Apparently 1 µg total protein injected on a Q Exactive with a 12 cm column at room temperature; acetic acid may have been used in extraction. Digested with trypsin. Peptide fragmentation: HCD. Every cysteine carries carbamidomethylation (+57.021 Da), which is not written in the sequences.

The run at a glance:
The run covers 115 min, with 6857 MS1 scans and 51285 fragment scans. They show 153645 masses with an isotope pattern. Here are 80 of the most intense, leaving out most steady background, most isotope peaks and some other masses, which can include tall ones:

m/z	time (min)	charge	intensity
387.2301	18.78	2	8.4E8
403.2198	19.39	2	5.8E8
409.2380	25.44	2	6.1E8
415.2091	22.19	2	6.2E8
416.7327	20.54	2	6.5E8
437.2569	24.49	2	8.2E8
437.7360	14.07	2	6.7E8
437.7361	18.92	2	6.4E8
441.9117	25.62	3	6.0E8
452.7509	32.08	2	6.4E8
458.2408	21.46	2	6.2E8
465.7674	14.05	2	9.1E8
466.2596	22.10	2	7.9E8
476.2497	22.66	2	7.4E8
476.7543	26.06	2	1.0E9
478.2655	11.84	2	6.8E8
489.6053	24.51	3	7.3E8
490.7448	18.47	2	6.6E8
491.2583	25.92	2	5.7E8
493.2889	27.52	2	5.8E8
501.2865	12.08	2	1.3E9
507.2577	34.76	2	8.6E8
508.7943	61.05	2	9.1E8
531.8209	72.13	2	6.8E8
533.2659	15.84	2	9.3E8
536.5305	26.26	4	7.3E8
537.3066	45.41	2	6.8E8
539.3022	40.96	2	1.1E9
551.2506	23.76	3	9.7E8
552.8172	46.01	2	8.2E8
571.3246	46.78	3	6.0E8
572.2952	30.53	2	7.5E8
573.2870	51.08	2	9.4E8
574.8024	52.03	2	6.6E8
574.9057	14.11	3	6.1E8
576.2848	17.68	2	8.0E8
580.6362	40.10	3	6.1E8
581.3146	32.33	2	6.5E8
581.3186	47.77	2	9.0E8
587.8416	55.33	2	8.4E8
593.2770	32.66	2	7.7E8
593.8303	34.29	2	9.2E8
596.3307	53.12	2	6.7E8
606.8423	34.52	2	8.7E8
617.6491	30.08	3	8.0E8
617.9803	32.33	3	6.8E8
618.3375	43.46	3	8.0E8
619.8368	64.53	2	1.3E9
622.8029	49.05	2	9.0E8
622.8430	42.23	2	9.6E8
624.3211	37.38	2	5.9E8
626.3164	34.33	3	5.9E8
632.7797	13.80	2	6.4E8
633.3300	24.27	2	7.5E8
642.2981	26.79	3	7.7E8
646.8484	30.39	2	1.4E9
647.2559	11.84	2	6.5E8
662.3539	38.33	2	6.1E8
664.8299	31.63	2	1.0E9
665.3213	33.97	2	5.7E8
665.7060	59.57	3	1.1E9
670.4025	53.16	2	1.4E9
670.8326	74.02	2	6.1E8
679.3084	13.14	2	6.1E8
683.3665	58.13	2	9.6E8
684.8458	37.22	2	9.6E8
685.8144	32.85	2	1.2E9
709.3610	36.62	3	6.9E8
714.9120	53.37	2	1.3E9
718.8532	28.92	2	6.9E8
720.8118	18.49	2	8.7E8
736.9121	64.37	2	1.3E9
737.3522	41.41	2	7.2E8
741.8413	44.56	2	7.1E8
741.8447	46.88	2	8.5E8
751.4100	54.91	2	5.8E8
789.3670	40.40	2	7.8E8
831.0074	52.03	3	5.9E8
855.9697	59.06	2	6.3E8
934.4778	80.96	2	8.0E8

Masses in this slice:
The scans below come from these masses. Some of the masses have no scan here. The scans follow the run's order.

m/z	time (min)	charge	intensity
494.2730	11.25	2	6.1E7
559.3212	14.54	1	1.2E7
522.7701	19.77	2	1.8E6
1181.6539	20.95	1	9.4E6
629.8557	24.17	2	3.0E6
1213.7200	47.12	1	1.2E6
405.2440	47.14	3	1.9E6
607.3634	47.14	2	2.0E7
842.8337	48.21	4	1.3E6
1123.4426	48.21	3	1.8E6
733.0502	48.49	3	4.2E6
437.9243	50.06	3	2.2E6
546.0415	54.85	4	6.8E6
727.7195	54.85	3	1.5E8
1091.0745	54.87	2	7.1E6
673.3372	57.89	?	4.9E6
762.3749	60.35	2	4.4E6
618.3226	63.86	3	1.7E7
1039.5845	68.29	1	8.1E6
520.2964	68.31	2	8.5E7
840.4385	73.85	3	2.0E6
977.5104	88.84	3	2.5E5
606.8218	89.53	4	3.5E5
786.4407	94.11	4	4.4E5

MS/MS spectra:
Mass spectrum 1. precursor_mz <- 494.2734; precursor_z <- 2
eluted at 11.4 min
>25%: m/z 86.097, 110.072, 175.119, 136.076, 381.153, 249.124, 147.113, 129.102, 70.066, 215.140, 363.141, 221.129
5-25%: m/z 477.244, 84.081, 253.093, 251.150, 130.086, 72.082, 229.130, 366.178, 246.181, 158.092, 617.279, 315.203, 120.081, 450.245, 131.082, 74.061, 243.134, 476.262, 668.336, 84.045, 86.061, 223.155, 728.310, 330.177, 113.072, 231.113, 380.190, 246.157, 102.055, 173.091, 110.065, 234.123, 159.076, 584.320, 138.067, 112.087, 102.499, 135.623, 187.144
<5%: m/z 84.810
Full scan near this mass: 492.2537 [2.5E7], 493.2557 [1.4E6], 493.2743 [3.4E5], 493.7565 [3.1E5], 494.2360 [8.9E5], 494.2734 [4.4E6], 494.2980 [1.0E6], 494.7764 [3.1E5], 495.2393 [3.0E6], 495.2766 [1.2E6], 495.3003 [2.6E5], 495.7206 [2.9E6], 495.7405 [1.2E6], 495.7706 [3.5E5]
Marked peaks: none
Putative peptide: none found

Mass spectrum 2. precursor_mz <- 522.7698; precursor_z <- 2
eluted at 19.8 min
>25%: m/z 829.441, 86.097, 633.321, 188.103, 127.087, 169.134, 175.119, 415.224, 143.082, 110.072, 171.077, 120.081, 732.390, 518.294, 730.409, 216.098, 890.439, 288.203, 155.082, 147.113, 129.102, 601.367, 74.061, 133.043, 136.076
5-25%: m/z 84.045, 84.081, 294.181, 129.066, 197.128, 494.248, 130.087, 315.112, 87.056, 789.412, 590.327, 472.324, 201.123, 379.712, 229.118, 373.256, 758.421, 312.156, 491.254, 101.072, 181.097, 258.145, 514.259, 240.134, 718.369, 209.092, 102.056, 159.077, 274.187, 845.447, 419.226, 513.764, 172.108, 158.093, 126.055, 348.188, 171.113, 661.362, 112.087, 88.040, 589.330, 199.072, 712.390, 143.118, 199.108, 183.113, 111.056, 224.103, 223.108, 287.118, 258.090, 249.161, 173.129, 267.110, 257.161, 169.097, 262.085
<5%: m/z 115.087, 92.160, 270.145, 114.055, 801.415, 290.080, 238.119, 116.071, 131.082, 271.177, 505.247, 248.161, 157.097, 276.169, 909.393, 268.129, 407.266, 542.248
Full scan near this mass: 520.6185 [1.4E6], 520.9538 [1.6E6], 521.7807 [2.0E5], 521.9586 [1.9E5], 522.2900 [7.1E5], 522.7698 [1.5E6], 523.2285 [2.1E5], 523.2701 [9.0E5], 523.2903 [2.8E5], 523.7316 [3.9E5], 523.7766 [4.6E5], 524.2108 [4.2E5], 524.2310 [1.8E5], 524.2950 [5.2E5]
Marked peaks:
829.44,y7
86.10,imm. L/I
633.32,y5
188.10,a2
175.12,y1
415.22,y7^2+
732.39,y6
518.29,y4
216.10,b2
288.20,y2
74.06,imm. T
84.05,imm. E-H2O
87.06,a1
312.16,int(PVD)
514.26,p-NH3^2+
102.06,imm. E
513.76,p-H2O^2+
158.09,y1-NH3
112.09,imm. R-NH3
88.04,imm. D
199.07,b2-NH3
271.18,y2-NH3
542.25,int(PVDTE)
Putative peptide: NTPVDTEIR, almost certain, 99%

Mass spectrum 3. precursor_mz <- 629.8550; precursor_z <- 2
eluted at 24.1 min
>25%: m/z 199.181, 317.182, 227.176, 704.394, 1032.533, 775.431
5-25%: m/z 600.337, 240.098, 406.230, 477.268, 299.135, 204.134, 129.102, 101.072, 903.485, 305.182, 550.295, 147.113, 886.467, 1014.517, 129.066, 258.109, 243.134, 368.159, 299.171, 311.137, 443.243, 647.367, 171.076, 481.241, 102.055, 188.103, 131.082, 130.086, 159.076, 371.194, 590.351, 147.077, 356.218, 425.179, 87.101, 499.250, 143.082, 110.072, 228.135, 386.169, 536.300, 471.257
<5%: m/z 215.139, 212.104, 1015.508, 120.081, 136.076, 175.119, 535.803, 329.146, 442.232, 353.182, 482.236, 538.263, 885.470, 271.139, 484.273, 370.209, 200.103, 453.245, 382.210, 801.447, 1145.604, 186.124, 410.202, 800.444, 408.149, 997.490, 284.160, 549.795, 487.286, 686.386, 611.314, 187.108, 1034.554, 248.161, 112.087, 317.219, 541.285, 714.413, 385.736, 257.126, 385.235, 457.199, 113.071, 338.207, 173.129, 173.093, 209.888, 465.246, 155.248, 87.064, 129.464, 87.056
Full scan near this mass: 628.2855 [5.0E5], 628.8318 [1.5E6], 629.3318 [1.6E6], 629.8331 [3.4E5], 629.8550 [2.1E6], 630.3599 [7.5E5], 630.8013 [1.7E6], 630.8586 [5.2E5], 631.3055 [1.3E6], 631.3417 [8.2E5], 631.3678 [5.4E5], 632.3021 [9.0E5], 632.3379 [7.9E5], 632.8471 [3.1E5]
Marked peaks:
199.18,a2
227.18,b2
704.39,y8
1032.53,y11
775.43,y9
240.10,int(EQ-H2O)
406.23,y4
477.27,y5
204.13,y2
129.10,y1-H2O
101.07,imm. Q
903.49,y10
305.18,y3
147.11,y1
886.47,y10-NH3
1014.52,y11-H2O
129.07,int(AG)
258.11,int(EQ)
243.13,int(IE)
299.17,int(AGGL)
311.14,int(EQA-H2O)
443.24,y10-H2O^2+
647.37,y7
102.06,imm. E
131.08,int(TG-CO)
130.09,y1-NH3
159.08,int(TG)
371.19,int(IEQ)
590.35,y6
356.22,b3
228.14,int(GGL)
386.17,int(EQAG)
215.14,int(IE-CO)
1015.51,y11-NH3
329.15,int(EQA)
442.23,int(IEQA)
353.18,int(IEQ-H2O)
484.27,b4
200.10,int(QA)
186.12,y2-H2O
686.39,y8-H2O
187.11,y2-NH3
257.13,int(QAG)
338.21,b3-H2O
173.09,int(AT)
Putative peptide: IIEQAGGLATTGK, almost certain, 99%

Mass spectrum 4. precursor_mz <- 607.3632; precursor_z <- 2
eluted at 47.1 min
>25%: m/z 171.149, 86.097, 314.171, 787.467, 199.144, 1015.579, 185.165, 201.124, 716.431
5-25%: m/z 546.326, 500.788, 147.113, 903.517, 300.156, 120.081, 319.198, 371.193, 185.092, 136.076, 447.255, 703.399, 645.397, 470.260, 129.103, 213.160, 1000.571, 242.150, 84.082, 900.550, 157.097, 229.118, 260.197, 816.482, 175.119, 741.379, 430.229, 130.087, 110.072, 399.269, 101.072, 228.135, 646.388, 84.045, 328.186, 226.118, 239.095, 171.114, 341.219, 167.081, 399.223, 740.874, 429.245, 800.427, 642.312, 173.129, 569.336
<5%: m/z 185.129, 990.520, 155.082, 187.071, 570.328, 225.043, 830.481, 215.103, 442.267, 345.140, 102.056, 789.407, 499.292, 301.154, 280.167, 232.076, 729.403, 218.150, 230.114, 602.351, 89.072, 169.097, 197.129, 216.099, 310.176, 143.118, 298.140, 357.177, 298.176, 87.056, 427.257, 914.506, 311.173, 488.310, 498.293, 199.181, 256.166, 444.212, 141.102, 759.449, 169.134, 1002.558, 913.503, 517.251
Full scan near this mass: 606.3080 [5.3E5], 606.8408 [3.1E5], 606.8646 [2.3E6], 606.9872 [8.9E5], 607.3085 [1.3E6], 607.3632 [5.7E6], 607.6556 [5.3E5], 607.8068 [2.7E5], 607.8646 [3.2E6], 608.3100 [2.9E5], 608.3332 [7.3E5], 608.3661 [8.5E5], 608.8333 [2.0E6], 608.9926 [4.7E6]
Marked peaks:
171.15,a2
86.10,imm. L/I
314.17,b3
787.47,y8
199.14,b2
1015.58,y10
201.12,y2-NH3
716.43,y7
546.33,y5
147.11,y1
300.16,int(DIA)
319.20,y3
371.19,int(DIAA)
447.26,y4
645.40,y6
129.10,y1-H2O
242.15,int(AAV)
84.08,imm. K-NH3
900.55,y9
229.12,int(DI)
430.23,y4-NH3
130.09,y1-NH3
101.07,imm. Q
228.14,int(VQ)
84.05,imm. Q-NH3
328.19,int(VDI)
171.11,int(AV)
341.22,int(AAVV)
399.22,int(VDIA)
429.25,y4-H2O
569.34,b6
185.13,int(IA)
215.10,int(VD)
442.27,y9-NH3^2+
499.29,y10-H2O^2+
218.15,y2
230.11,int(QT)
143.12,int(AV-CO)
427.26,b4
498.29,b5
256.17,int(IAA)
Putative peptide: VVDIAAVVQTAK, almost certain, 99%
Probable second peptide in the scan: VLPSITNEVLK/2 at m/z 606.87, with b2 213.16, y2 260.20, y4 488.31, y5 602.35, y6 703.40, y7 816.48, y8 903.52, y9 1000.57

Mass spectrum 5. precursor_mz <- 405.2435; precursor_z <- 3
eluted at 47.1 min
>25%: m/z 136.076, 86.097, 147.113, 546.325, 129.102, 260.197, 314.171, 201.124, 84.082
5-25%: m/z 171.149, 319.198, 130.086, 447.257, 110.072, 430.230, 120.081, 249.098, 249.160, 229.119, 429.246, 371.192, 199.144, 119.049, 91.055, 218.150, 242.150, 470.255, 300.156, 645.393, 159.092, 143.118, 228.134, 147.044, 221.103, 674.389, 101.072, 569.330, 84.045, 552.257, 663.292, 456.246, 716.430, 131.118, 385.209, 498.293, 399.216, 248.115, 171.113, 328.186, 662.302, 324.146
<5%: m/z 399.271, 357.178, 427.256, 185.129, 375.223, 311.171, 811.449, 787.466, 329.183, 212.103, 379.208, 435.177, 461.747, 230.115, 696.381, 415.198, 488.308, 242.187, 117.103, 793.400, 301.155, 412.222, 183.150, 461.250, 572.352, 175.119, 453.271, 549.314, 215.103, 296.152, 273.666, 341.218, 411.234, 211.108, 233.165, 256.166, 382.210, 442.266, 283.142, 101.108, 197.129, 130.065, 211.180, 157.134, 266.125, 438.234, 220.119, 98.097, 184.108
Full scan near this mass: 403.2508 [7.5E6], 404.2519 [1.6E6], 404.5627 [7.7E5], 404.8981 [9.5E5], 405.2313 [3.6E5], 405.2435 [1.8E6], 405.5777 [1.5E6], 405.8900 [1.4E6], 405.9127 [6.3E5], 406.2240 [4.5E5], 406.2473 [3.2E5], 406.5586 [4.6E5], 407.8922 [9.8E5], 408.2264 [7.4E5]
Same neutral mass as scan 4, at another charge and at about the same time. Recurring here: that scan's y1, y2, y3, y4, y5, y6, y7 and y8.
Marked peaks:
86.10,imm. L/I
147.11,y1
546.33,y5
129.10,y1-H2O
314.17,b3
201.12,y2-NH3
84.08,imm. K-NH3
171.15,a2
319.20,y3
130.09,y1-NH3
447.26,y4
430.23,y4-NH3
429.25,y4-H2O
371.19,int(DIAA)
199.14,b2
218.15,y2
242.15,int(AAV)
300.16,int(DIA)
645.39,y6
101.07,imm. Q
569.33,b6
84.05,imm. Q-NH3
716.43,y7
498.29,b5
328.19,int(VDI)
427.26,b4
311.17,int(VQT-H2O)
787.47,y8
329.18,int(VQT)
549.31,y11-NH3^2+
273.67,y5^2+
341.22,int(AAVV)
256.17,int(IAA)
442.27,y9-NH3^2+
101.11,imm. K
Putative peptide: VVDIAAVVQTAK, almost certain, 99%
Probable second peptide in the scan: YLQHWLDLK/3 at m/z 405.89, with y2 260.20, y3 375.22, y4 488.31, y5 674.39, y6 811.45

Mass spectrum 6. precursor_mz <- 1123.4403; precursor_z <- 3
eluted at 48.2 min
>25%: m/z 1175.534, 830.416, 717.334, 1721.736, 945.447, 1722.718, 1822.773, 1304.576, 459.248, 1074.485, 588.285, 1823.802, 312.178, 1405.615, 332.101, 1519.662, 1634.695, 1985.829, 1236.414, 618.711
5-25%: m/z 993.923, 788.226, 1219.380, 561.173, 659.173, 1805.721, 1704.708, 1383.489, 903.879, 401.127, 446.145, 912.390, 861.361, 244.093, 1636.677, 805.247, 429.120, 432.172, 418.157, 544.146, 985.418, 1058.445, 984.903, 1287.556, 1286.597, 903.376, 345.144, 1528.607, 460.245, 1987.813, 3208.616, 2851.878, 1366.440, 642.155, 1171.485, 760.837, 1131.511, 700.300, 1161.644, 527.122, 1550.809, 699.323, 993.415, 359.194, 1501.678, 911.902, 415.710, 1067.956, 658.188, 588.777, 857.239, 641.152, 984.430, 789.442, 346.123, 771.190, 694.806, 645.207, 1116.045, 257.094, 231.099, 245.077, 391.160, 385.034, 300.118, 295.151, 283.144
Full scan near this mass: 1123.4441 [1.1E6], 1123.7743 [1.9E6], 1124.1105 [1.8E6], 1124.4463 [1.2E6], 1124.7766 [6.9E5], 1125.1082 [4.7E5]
Marked peaks:
1175.53,y9
830.42,y6
717.33,y5
1721.74,y14
945.45,y7
1822.77,y15
1304.58,y10
459.25,y3
1074.49,y8
588.29,y4
312.18,y2
1405.62,y11
332.10,b3
1519.66,y12
1634.70,y13
1985.83,y16
1236.41,b11
993.92,y16^2+ iso1
788.23,b7-NH3
1219.38,b11-NH3
561.17,b5
659.17,b6-NH3
1805.72,y15-NH3
1704.71,y14-NH3
1383.49,b12
903.88,y15-NH3^2+ iso1
446.15,b4
861.36,y14^2+
244.09,int(NE)
805.25,b7
429.12,b4-NH3
432.17,int(ESTN)
418.16,int(TSDN)
544.15,b5-NH3
1058.45,y17-NH3^2+
984.90,y16-NH3^2+
1287.56,y10-NH3
903.38,y15-NH3^2+
1366.44,b12-NH3
700.30,y5-NH3
699.32,y5-H2O
993.42,y16^2+
1501.68,y12-H2O
911.90,y15^2+
415.71,y6^2+
658.19,b6-H2O
984.43,y16-H2O^2+
346.12,int(TED)
694.81,y11-NH3^2+
231.10,int(TE)
245.08,int(DE)
391.16,int(NEF)
295.15,y2-NH3
Putative peptide: CGNNDDESTNEFYTSDNTETEDIEEFHR, almost certain, 99%

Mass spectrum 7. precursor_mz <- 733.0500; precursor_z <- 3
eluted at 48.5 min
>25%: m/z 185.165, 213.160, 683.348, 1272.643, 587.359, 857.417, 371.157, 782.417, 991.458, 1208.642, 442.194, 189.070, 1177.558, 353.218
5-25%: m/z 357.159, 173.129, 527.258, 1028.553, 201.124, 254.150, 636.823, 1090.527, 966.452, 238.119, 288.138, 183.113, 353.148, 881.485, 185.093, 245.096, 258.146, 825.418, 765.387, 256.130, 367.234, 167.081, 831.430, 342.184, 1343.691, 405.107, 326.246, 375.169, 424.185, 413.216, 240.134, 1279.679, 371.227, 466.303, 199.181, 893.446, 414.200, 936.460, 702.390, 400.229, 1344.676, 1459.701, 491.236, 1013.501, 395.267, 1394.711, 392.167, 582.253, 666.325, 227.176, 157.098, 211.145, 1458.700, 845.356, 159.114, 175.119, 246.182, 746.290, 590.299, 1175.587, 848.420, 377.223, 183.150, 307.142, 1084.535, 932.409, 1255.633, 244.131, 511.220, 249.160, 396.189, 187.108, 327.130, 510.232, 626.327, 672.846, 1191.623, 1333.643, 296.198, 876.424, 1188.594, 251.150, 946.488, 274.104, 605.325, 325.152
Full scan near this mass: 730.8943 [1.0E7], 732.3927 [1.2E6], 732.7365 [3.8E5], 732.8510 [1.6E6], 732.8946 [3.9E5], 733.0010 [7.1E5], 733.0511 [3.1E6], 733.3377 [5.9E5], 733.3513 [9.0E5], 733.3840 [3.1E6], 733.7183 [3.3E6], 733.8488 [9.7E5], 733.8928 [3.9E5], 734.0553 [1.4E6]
Marked peaks:
185.17,a2
213.16,b2
683.35,y6
1272.64,y11
857.42,y16^2+
371.16,int(PSAD)
782.42,y7
1208.64,y11-CH4SO
442.19,int(PSADA)
527.26,y4
1028.55,y9
636.82,y11^2+
238.12,int(SAP-H2O)
881.49,y8
258.15,y2-H2O
825.42,y16-CH4SO^2+
256.13,int(SAP)
1343.69,y12
326.25,b3
413.22,y3
1279.68,y12-CH4SO
466.30,b5-H2O
936.46,y18^2+
1459.70,y13 iso1
491.24,int(PM[Oxidation]FV)
395.27,b4-H2O
1394.71,y13-CH4SO
392.17,int(PM[Oxidation]F)
666.33,y6-NH3
1458.70,y13
590.30,int(PM[Oxidation]FVV)
1175.59,y10
848.42,y16-H2O^2+
396.19,y3-NH3
510.23,y4-NH3
626.33,y5
274.10,int(SAD)
Putative peptide: VIISAPSADAPM[Oxidation]FVVGVNHEK, highly likely, 90%; else VIISAPSADAPMYVVGVNHEK, less likely, 10%
More than one peptide fits the precursor and some of the fragments.

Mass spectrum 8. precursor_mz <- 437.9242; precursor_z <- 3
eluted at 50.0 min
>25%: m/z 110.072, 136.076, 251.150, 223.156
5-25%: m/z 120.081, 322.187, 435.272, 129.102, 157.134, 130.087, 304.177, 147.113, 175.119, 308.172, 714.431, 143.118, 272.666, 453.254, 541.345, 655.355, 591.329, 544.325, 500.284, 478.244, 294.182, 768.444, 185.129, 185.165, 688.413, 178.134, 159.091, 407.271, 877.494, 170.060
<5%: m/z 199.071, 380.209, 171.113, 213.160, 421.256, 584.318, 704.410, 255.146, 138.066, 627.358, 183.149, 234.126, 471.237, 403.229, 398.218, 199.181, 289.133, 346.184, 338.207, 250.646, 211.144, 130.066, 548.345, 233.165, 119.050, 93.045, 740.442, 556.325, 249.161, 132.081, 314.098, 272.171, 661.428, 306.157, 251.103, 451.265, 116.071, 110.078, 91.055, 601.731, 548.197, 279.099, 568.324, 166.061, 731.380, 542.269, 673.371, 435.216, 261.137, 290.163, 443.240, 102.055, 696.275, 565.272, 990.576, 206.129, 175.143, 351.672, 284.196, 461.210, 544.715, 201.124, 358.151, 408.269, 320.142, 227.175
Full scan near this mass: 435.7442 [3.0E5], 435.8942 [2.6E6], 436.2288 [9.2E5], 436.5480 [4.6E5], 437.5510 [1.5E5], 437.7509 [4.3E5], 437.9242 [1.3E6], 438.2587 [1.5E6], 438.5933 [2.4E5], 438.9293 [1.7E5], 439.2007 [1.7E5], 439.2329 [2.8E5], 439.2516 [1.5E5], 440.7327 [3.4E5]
Marked peaks:
110.07,imm. H
136.08,imm. Y
251.15,b2
223.16,a2
120.08,imm. F
322.19,b3
435.27,b4
129.10,y1-H2O
157.13,int(LA-CO)
130.09,y1-NH3
304.18,b3-H2O
147.11,y1
308.17,int(GIH)
714.43,y6
143.12,int(GI-CO)
272.67,y4^2+
453.25,b8^2+
655.36,b6
544.33,y4
294.18,y2
768.44,b7
185.13,int(LA)
877.49,y7
171.11,int(GI)
421.26,int(GIHL)
627.36,a6
471.24,int(YGIH)
398.22,int(HLF)
740.44,a7
990.58,y8
Putative peptide: HLALYGIHLFK, almost certain, 99%

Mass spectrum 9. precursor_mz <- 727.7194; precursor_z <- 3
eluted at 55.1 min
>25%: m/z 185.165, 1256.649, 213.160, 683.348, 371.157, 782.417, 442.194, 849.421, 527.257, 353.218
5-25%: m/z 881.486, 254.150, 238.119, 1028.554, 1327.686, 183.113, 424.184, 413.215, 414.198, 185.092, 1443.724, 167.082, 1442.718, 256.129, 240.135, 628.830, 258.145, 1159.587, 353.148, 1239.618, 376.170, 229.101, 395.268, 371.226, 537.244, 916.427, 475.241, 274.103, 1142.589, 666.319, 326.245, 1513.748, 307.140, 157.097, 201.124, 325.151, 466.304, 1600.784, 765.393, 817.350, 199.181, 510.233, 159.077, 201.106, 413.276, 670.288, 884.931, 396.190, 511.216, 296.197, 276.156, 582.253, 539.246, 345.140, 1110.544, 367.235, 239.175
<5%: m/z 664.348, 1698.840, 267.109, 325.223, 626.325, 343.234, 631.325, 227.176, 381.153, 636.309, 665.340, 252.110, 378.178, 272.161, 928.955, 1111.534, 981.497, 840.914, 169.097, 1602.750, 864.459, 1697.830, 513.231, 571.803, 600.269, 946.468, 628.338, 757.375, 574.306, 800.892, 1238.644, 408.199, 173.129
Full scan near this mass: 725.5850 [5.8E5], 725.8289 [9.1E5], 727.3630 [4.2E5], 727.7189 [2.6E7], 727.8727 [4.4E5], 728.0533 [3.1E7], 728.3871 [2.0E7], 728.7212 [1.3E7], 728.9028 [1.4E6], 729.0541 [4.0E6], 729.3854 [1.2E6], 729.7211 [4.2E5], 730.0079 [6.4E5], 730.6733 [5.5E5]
Against scan 7, the neutral mass is about 15.99 Da lighter. Recurring here: scan 7's b3, y3, y4, y5, y6, y7, y8 and y9. Moved by the same mass, divided by the ion's charge: that scan's y10 to 1159.59, y11 to 1256.65, y11^2+ to 628.83, y12 to 1327.69, y13 to 1442.72.
Marked peaks:
185.17,a2
1256.65,y11
213.16,b2
683.35,y6
371.16,int(PSAD)
782.42,y7
442.19,int(PSADA)
849.42,y16^2+
527.26,y4
881.49,y8
254.15,int(ISA-H2O)
238.12,int(SAP-H2O)
1028.55,y9
1327.69,y12
183.11,int(IS-H2O)
413.22,y3
185.09,int(PS)
1443.72,y13 iso1
167.08,int(PS-H2O)
1442.72,y13
256.13,int(SAP)
628.83,y11^2+
258.15,y2-H2O
1159.59,y10
1239.62,y11-NH3
376.17,int(PMF)
229.10,int(PM)
395.27,b4-H2O
475.24,int(PMFV)
274.10,int(SAD)
666.32,y6-NH3
326.25,b3
1513.75,y14
157.10,int(VG)
201.12,int(IS)
466.30,b5-H2O
1600.78,y15
765.39,y7-NH3
199.18,int(II-CO)
510.23,y4-NH3
159.08,int(SA)
201.11,int(PM-CO)
413.28,b4
884.93,y17^2+
396.19,y3-NH3
276.16,y2
539.25,int(PSADAP)
345.14,int(SADA)
664.35,y12^2+
1698.84,y16 iso1
267.11,int(HE)
626.33,y5
631.33,int(PMFVVG)
227.18,int(II)
381.15,int(NHE)
665.34,y6-H2O
252.11,int(NH)
272.16,int(ISA)
840.91,y16-NH3^2+
169.10,int(AP)
864.46,y8-NH3
1697.83,y16
757.38,y14^2+
574.31,int(PMFVV)
800.89,y15^2+
1238.64,y11-H2O
408.20,int(GVNH)
173.13,int(IS-CO)
Putative peptide: VIISAPSADAPMFVVGVNHEK, almost certain, 99%

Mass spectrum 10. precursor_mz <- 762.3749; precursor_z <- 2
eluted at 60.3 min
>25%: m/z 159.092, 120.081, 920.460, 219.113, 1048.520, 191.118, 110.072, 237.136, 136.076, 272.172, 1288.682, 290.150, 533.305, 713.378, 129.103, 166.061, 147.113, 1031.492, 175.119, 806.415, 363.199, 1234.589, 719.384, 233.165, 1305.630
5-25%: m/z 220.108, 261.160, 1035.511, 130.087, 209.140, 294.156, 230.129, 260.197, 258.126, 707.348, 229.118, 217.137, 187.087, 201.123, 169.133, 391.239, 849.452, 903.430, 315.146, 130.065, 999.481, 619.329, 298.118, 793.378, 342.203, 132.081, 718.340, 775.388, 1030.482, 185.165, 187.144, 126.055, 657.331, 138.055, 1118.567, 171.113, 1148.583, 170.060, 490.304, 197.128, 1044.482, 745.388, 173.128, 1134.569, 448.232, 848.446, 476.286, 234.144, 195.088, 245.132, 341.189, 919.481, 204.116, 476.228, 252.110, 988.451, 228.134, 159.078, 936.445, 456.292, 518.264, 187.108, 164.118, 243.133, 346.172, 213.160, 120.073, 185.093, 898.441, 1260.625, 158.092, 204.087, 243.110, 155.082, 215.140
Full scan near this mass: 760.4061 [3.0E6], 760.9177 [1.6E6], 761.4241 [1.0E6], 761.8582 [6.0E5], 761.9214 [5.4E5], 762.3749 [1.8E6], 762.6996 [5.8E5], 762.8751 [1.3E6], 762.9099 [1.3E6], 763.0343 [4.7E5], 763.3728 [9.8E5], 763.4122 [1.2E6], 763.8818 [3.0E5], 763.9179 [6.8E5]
Marked peaks:
159.09,imm. W
120.08,imm. F
920.46,y8
219.11,b2
1048.52,y9
191.12,a2
290.15,b3
533.31,y5
1031.49,y9-NH3
175.12,y1
806.42,y7
363.20,y3
1234.59,y10
719.38,y6
1305.63,y11
230.13,int(AW-CO)
258.13,int(AW)
201.12,int(LS)
903.43,y8-NH3
315.15,int(WQ)
171.11,int(GL)
173.13,int(LS-CO)
448.23,a4
476.29,y4
476.23,b4
346.17,y3-NH3
158.09,y1-NH3
243.11,int(QN)
Putative peptide: AFAWQNSWGLSTR, almost certain, 99%
Probable second peptide in the scan: VHGLEQEIEVMLK/2 at m/z 762.91, with y1 147.11, b2 237.14, y2 260.20, b3 294.16, y3 391.24, y4 490.30, b9 1035.51, y11 1288.68

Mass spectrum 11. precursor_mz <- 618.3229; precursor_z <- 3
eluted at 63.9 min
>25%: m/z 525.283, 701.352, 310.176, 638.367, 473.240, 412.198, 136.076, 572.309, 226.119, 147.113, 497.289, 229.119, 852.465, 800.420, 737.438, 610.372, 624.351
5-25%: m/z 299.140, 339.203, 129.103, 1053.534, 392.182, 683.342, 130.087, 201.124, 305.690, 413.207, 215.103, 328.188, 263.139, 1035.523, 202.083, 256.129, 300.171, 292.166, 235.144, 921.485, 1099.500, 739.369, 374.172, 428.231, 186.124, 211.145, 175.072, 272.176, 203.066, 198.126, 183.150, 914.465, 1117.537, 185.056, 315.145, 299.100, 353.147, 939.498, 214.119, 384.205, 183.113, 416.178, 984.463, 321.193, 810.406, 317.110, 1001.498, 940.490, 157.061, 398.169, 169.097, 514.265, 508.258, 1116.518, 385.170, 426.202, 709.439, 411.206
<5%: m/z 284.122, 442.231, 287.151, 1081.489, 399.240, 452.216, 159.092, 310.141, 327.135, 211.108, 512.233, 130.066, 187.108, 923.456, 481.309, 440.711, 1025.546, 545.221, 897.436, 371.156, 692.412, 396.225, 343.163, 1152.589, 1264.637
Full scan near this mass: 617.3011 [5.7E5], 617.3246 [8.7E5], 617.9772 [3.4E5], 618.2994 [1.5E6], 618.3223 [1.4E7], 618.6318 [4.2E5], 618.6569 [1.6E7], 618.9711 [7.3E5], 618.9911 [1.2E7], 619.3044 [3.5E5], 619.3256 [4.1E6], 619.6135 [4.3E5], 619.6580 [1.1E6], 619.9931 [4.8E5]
Marked peaks:
525.28,b4
701.35,y5
310.18,y2
638.37,b5
473.24,y3
412.20,int(PQW)
136.08,imm. Y
572.31,y4
226.12,int(PQ)
147.11,y1
497.29,a4
229.12,int(VE)
852.47,b7
800.42,y6
737.44,b6
610.37,a5
624.35,int(PQWIV)
299.14,int(YY-CO)
339.20,b3
129.10,y1-H2O
1053.53,b9
392.18,int(EVY)
683.34,y5-H2O
130.09,y1-NH3
201.12,int(VE-CO)
215.10,int(VD)
328.19,int(IVD)
263.14,int(VY)
1035.52,b9-H2O
202.08,int(SN)
300.17,int(WI)
292.17,y2-H2O
235.14,int(VY-CO)
921.49,b8-H2O
1099.50,y9-NH3
374.17,int(EVY-H2O)
428.23,int(QWI)
186.12,int(NV-CO)
211.15,b2
175.07,int(DS-CO)
272.18,int(WI-CO)
203.07,int(DS)
183.15,a2
914.47,y7
185.06,int(DS-H2O)
315.15,int(QW)
299.10,int(DSN-H2O)
939.50,b8
214.12,int(NV)
416.18,int(VDSN)
984.46,y8-NH3
321.19,b3-H2O
317.11,int(DSN)
1001.50,y8
514.27,int(WIVD)
508.26,b4-NH3
1116.52,y9
426.20,int(VYY)
709.44,a6
442.23,int(NVEV)
287.15,int(QW-CO)
399.24,int(WIV)
159.09,imm. W
327.14,int(YY)
211.11,int(VE-H2O)
187.11,int(VD-CO)
1025.55,a9
897.44,y7-NH3
343.16,int(NVE)
Putative peptide: IPQWIVDSNVEVYYK, almost certain, 98%

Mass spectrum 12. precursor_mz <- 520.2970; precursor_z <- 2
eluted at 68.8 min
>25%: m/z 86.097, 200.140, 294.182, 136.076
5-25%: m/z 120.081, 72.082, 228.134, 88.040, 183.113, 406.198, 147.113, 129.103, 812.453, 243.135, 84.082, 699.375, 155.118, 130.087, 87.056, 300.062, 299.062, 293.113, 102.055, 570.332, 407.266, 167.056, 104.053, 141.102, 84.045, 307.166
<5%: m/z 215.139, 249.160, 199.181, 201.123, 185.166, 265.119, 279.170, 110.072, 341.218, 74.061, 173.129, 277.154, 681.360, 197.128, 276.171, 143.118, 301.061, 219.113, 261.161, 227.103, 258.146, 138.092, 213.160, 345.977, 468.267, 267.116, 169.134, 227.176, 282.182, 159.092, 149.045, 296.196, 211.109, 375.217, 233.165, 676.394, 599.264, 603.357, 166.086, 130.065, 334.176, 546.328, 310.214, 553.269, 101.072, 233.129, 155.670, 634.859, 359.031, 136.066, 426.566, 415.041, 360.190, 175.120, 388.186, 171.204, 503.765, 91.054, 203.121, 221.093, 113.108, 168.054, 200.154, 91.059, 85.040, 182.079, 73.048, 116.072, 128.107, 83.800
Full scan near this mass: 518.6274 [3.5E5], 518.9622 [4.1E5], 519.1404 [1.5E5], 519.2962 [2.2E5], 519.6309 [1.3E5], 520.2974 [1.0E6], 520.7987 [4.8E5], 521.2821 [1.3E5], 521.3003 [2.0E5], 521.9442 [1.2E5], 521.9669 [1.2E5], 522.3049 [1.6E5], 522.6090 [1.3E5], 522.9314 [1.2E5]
Marked peaks:
86.10,imm. L/I
200.14,a2
294.18,y2
136.08,imm. Y
120.08,imm. F
228.13,b2
406.20,int(IEY)
147.11,y1
129.10,y1-H2O
812.45,y6
243.14,int(IE)
84.08,imm. K-NH3
699.38,y5
130.09,y1-NH3
87.06,a1
293.11,int(EY)
102.06,imm. E
570.33,y4
407.27,y3
84.05,imm. E-H2O
215.14,int(IE-CO)
199.18,int(LI-CO)
265.12,int(EY-CO)
341.22,b3
277.15,y2-NH3
681.36,y5-H2O
276.17,y2-H2O
261.16,int(IF)
227.18,int(LI)
211.11,b2-NH3
233.17,int(IF-CO)
553.27,int(EYIF)
388.19,int(IEY-H2O)
Putative peptide: NLIEYIFK, almost certain, 99%

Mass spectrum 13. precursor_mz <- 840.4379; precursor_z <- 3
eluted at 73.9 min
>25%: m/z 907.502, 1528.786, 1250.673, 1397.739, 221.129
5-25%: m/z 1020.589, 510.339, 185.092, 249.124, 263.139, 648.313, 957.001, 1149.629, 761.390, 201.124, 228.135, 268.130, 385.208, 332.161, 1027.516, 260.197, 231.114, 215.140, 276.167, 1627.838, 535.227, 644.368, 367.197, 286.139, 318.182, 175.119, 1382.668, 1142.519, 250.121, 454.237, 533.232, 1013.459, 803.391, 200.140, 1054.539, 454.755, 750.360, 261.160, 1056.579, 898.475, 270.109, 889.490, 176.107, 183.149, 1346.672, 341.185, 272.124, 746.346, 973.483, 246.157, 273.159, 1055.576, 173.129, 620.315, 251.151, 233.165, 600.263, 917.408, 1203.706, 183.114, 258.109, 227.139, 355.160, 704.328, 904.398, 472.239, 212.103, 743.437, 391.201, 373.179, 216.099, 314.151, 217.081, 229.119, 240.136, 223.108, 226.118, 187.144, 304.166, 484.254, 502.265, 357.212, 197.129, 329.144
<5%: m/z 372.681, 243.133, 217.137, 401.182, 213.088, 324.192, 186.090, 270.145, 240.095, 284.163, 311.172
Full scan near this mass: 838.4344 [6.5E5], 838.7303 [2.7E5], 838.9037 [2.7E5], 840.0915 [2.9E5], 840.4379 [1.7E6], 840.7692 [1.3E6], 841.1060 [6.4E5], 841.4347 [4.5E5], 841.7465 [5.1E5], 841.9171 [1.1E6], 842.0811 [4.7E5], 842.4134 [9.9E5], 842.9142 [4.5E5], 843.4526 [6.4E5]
Marked peaks:
907.50,y8
1528.79,y13
1250.67,y11
1397.74,y12
1020.59,y9
510.34,y4
648.31,int(PNADHL)
957.00,y17^2+
1149.63,y10
268.13,int(TSP-H2O)
385.21,int(PSTV)
332.16,int(TVM)
260.20,y2
1627.84,y14
535.23,int(PNADH)
286.14,int(TSP)
318.18,b3
889.49,y8-H2O
272.12,int(SPS)
314.15,int(TVM-H2O)
187.14,y3^2+
502.27,b5-H2O
Putative peptide: GIFTTSPSTVMFTELPNADHLLK, almost certain, 99%

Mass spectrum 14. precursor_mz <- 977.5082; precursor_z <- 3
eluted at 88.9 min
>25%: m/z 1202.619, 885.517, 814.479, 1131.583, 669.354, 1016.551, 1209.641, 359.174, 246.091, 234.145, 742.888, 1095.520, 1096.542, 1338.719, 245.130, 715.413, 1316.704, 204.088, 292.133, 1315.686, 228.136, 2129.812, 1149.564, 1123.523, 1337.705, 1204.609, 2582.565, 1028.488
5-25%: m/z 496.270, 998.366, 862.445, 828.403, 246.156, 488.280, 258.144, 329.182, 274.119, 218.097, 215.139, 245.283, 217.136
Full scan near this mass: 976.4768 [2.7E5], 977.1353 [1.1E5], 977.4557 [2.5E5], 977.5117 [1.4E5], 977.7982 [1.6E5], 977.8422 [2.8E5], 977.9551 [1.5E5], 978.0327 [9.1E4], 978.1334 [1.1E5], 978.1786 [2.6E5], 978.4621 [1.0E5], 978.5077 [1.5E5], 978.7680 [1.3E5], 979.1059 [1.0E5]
Marked peaks:
1202.62,y11
885.52,y8
814.48,y7
1131.58,y10
669.35,b13^2+
1016.55,y9
1209.64,b12
359.17,b4-H2O
742.89,b14^2+
1338.72,b13 iso1
245.13,int(ML)
715.41,y6
1315.69,y12
228.14,int(VQ)
1337.71,b13
246.16,y2
488.28,y4
258.14,int(GTV)
217.14,int(ML-CO)
Putative peptide: AFGTVIANHQAVQFMLADMAVNLELAR, highly likely, 90%

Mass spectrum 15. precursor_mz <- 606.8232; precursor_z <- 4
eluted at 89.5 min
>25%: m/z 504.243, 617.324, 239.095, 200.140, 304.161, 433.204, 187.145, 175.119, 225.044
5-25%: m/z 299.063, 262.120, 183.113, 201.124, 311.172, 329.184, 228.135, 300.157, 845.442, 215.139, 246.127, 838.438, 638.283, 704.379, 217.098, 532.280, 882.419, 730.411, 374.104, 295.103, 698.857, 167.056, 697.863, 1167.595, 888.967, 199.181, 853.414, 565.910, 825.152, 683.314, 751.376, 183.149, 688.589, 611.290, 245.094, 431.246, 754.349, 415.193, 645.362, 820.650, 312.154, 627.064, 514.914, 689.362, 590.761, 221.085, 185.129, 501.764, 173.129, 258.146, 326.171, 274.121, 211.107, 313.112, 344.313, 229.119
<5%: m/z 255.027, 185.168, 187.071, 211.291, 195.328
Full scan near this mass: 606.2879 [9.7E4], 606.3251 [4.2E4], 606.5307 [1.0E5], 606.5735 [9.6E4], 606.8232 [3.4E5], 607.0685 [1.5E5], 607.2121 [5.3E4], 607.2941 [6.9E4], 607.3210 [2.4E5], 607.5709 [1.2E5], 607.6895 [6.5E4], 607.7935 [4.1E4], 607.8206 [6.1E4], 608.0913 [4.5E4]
Marked peaks:
504.24,y4
617.32,y5
200.14,a2
304.16,y2
433.20,y3
187.15,int(LT-CO)
175.12,y1
201.12,int(DI-CO)
311.17,b3-H2O
329.18,b3
228.14,b2
300.16,y5-H2O^2+
845.44,y7
215.14,int(LT)
838.44,b16-H2O^2+
730.41,y6
697.86,b13^2+
415.19,y3-H2O
312.15,b3-NH3
185.13,int(LA)
211.11,b2-NH3
229.12,int(DI)
187.07,int(AD)
Putative peptide: NLTLAQTEAHIMALADILAEER with an M+1 precursor, highly likely, 90%

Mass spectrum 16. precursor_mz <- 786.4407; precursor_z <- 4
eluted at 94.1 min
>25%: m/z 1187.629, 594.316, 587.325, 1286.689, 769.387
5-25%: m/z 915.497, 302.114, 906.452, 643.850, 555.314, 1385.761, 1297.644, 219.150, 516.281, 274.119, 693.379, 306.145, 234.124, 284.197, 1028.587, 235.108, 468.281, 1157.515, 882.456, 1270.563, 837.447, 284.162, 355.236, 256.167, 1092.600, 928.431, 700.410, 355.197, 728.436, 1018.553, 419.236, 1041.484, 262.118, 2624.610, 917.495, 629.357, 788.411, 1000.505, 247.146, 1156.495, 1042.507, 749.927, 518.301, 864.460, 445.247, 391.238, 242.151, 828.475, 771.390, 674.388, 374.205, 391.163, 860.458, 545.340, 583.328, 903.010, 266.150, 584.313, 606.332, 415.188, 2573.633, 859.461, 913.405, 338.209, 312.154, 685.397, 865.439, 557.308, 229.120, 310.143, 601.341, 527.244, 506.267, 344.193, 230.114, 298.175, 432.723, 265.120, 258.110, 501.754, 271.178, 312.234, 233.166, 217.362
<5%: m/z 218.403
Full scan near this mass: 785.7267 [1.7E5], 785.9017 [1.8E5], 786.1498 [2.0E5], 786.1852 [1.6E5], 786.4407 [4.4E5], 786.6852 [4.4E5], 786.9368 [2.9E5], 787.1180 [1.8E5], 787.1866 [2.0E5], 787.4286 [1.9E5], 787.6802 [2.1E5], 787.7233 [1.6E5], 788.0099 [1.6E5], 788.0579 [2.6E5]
Marked peaks:
1187.63,y11
594.32,y11^2+
1286.69,y12
769.39,y7
906.45,y8
643.85,y12^2+
555.31,int(PVSAIS)
1385.76,y13
219.15,a2
516.28,int(PIYAA)
693.38,y13^2+
306.15,int(YAA)
284.20,int(AIV)
468.28,int(PVSAI)
284.16,int(PVS)
355.24,int(AAIV)
256.17,int(AAI)
355.20,int(PVSA)
247.15,b2
749.93,y14^2+
445.25,int(PIYA)
374.21,int(PIY)
583.33,b6-H2O
266.15,int(PVS-H2O)
606.33,y6
601.34,b6
344.19,b3
298.18,int(ISP)
501.75,y9-NH3^2+
Putative peptide: VFPVSAISPTEPIYAAIVVPAIHYTMGGLK with an M+1 precursor, highly likely, 90%

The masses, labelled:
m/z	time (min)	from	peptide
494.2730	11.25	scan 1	unknown
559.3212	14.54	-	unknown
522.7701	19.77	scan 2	NTPVDTEIR
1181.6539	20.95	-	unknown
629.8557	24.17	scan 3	IIEQAGGLATTGK
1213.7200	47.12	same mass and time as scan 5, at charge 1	VVDIAAVVQTAK
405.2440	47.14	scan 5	VVDIAAVVQTAK
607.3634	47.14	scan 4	VVDIAAVVQTAK
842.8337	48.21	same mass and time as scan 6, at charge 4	CGNNDDESTNEFYTSDNTETEDIEEFHR
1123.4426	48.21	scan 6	CGNNDDESTNEFYTSDNTETEDIEEFHR
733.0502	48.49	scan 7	VIISAPSADAPM[Oxidation]FVVGVNHEK
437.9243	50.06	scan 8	HLALYGIHLFK
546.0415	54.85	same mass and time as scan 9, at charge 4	VIISAPSADAPMFVVGVNHEK
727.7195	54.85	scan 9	VIISAPSADAPMFVVGVNHEK
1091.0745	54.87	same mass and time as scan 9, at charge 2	VIISAPSADAPMFVVGVNHEK
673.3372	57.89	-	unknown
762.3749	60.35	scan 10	AFAWQNSWGLSTR
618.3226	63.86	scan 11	IPQWIVDSNVEVYYK
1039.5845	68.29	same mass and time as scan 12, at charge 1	NLIEYIFK
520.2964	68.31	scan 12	NLIEYIFK
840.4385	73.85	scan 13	GIFTTSPSTVMFTELPNADHLLK
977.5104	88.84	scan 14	AFGTVIANHQAVQFMLADMAVNLELAR
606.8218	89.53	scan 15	NLTLAQTEAHIMALADILAEER with an M+1 precursor
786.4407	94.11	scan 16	VFPVSAISPTEPIYAAIVVPAIHYTMGGLK with an M+1 precursor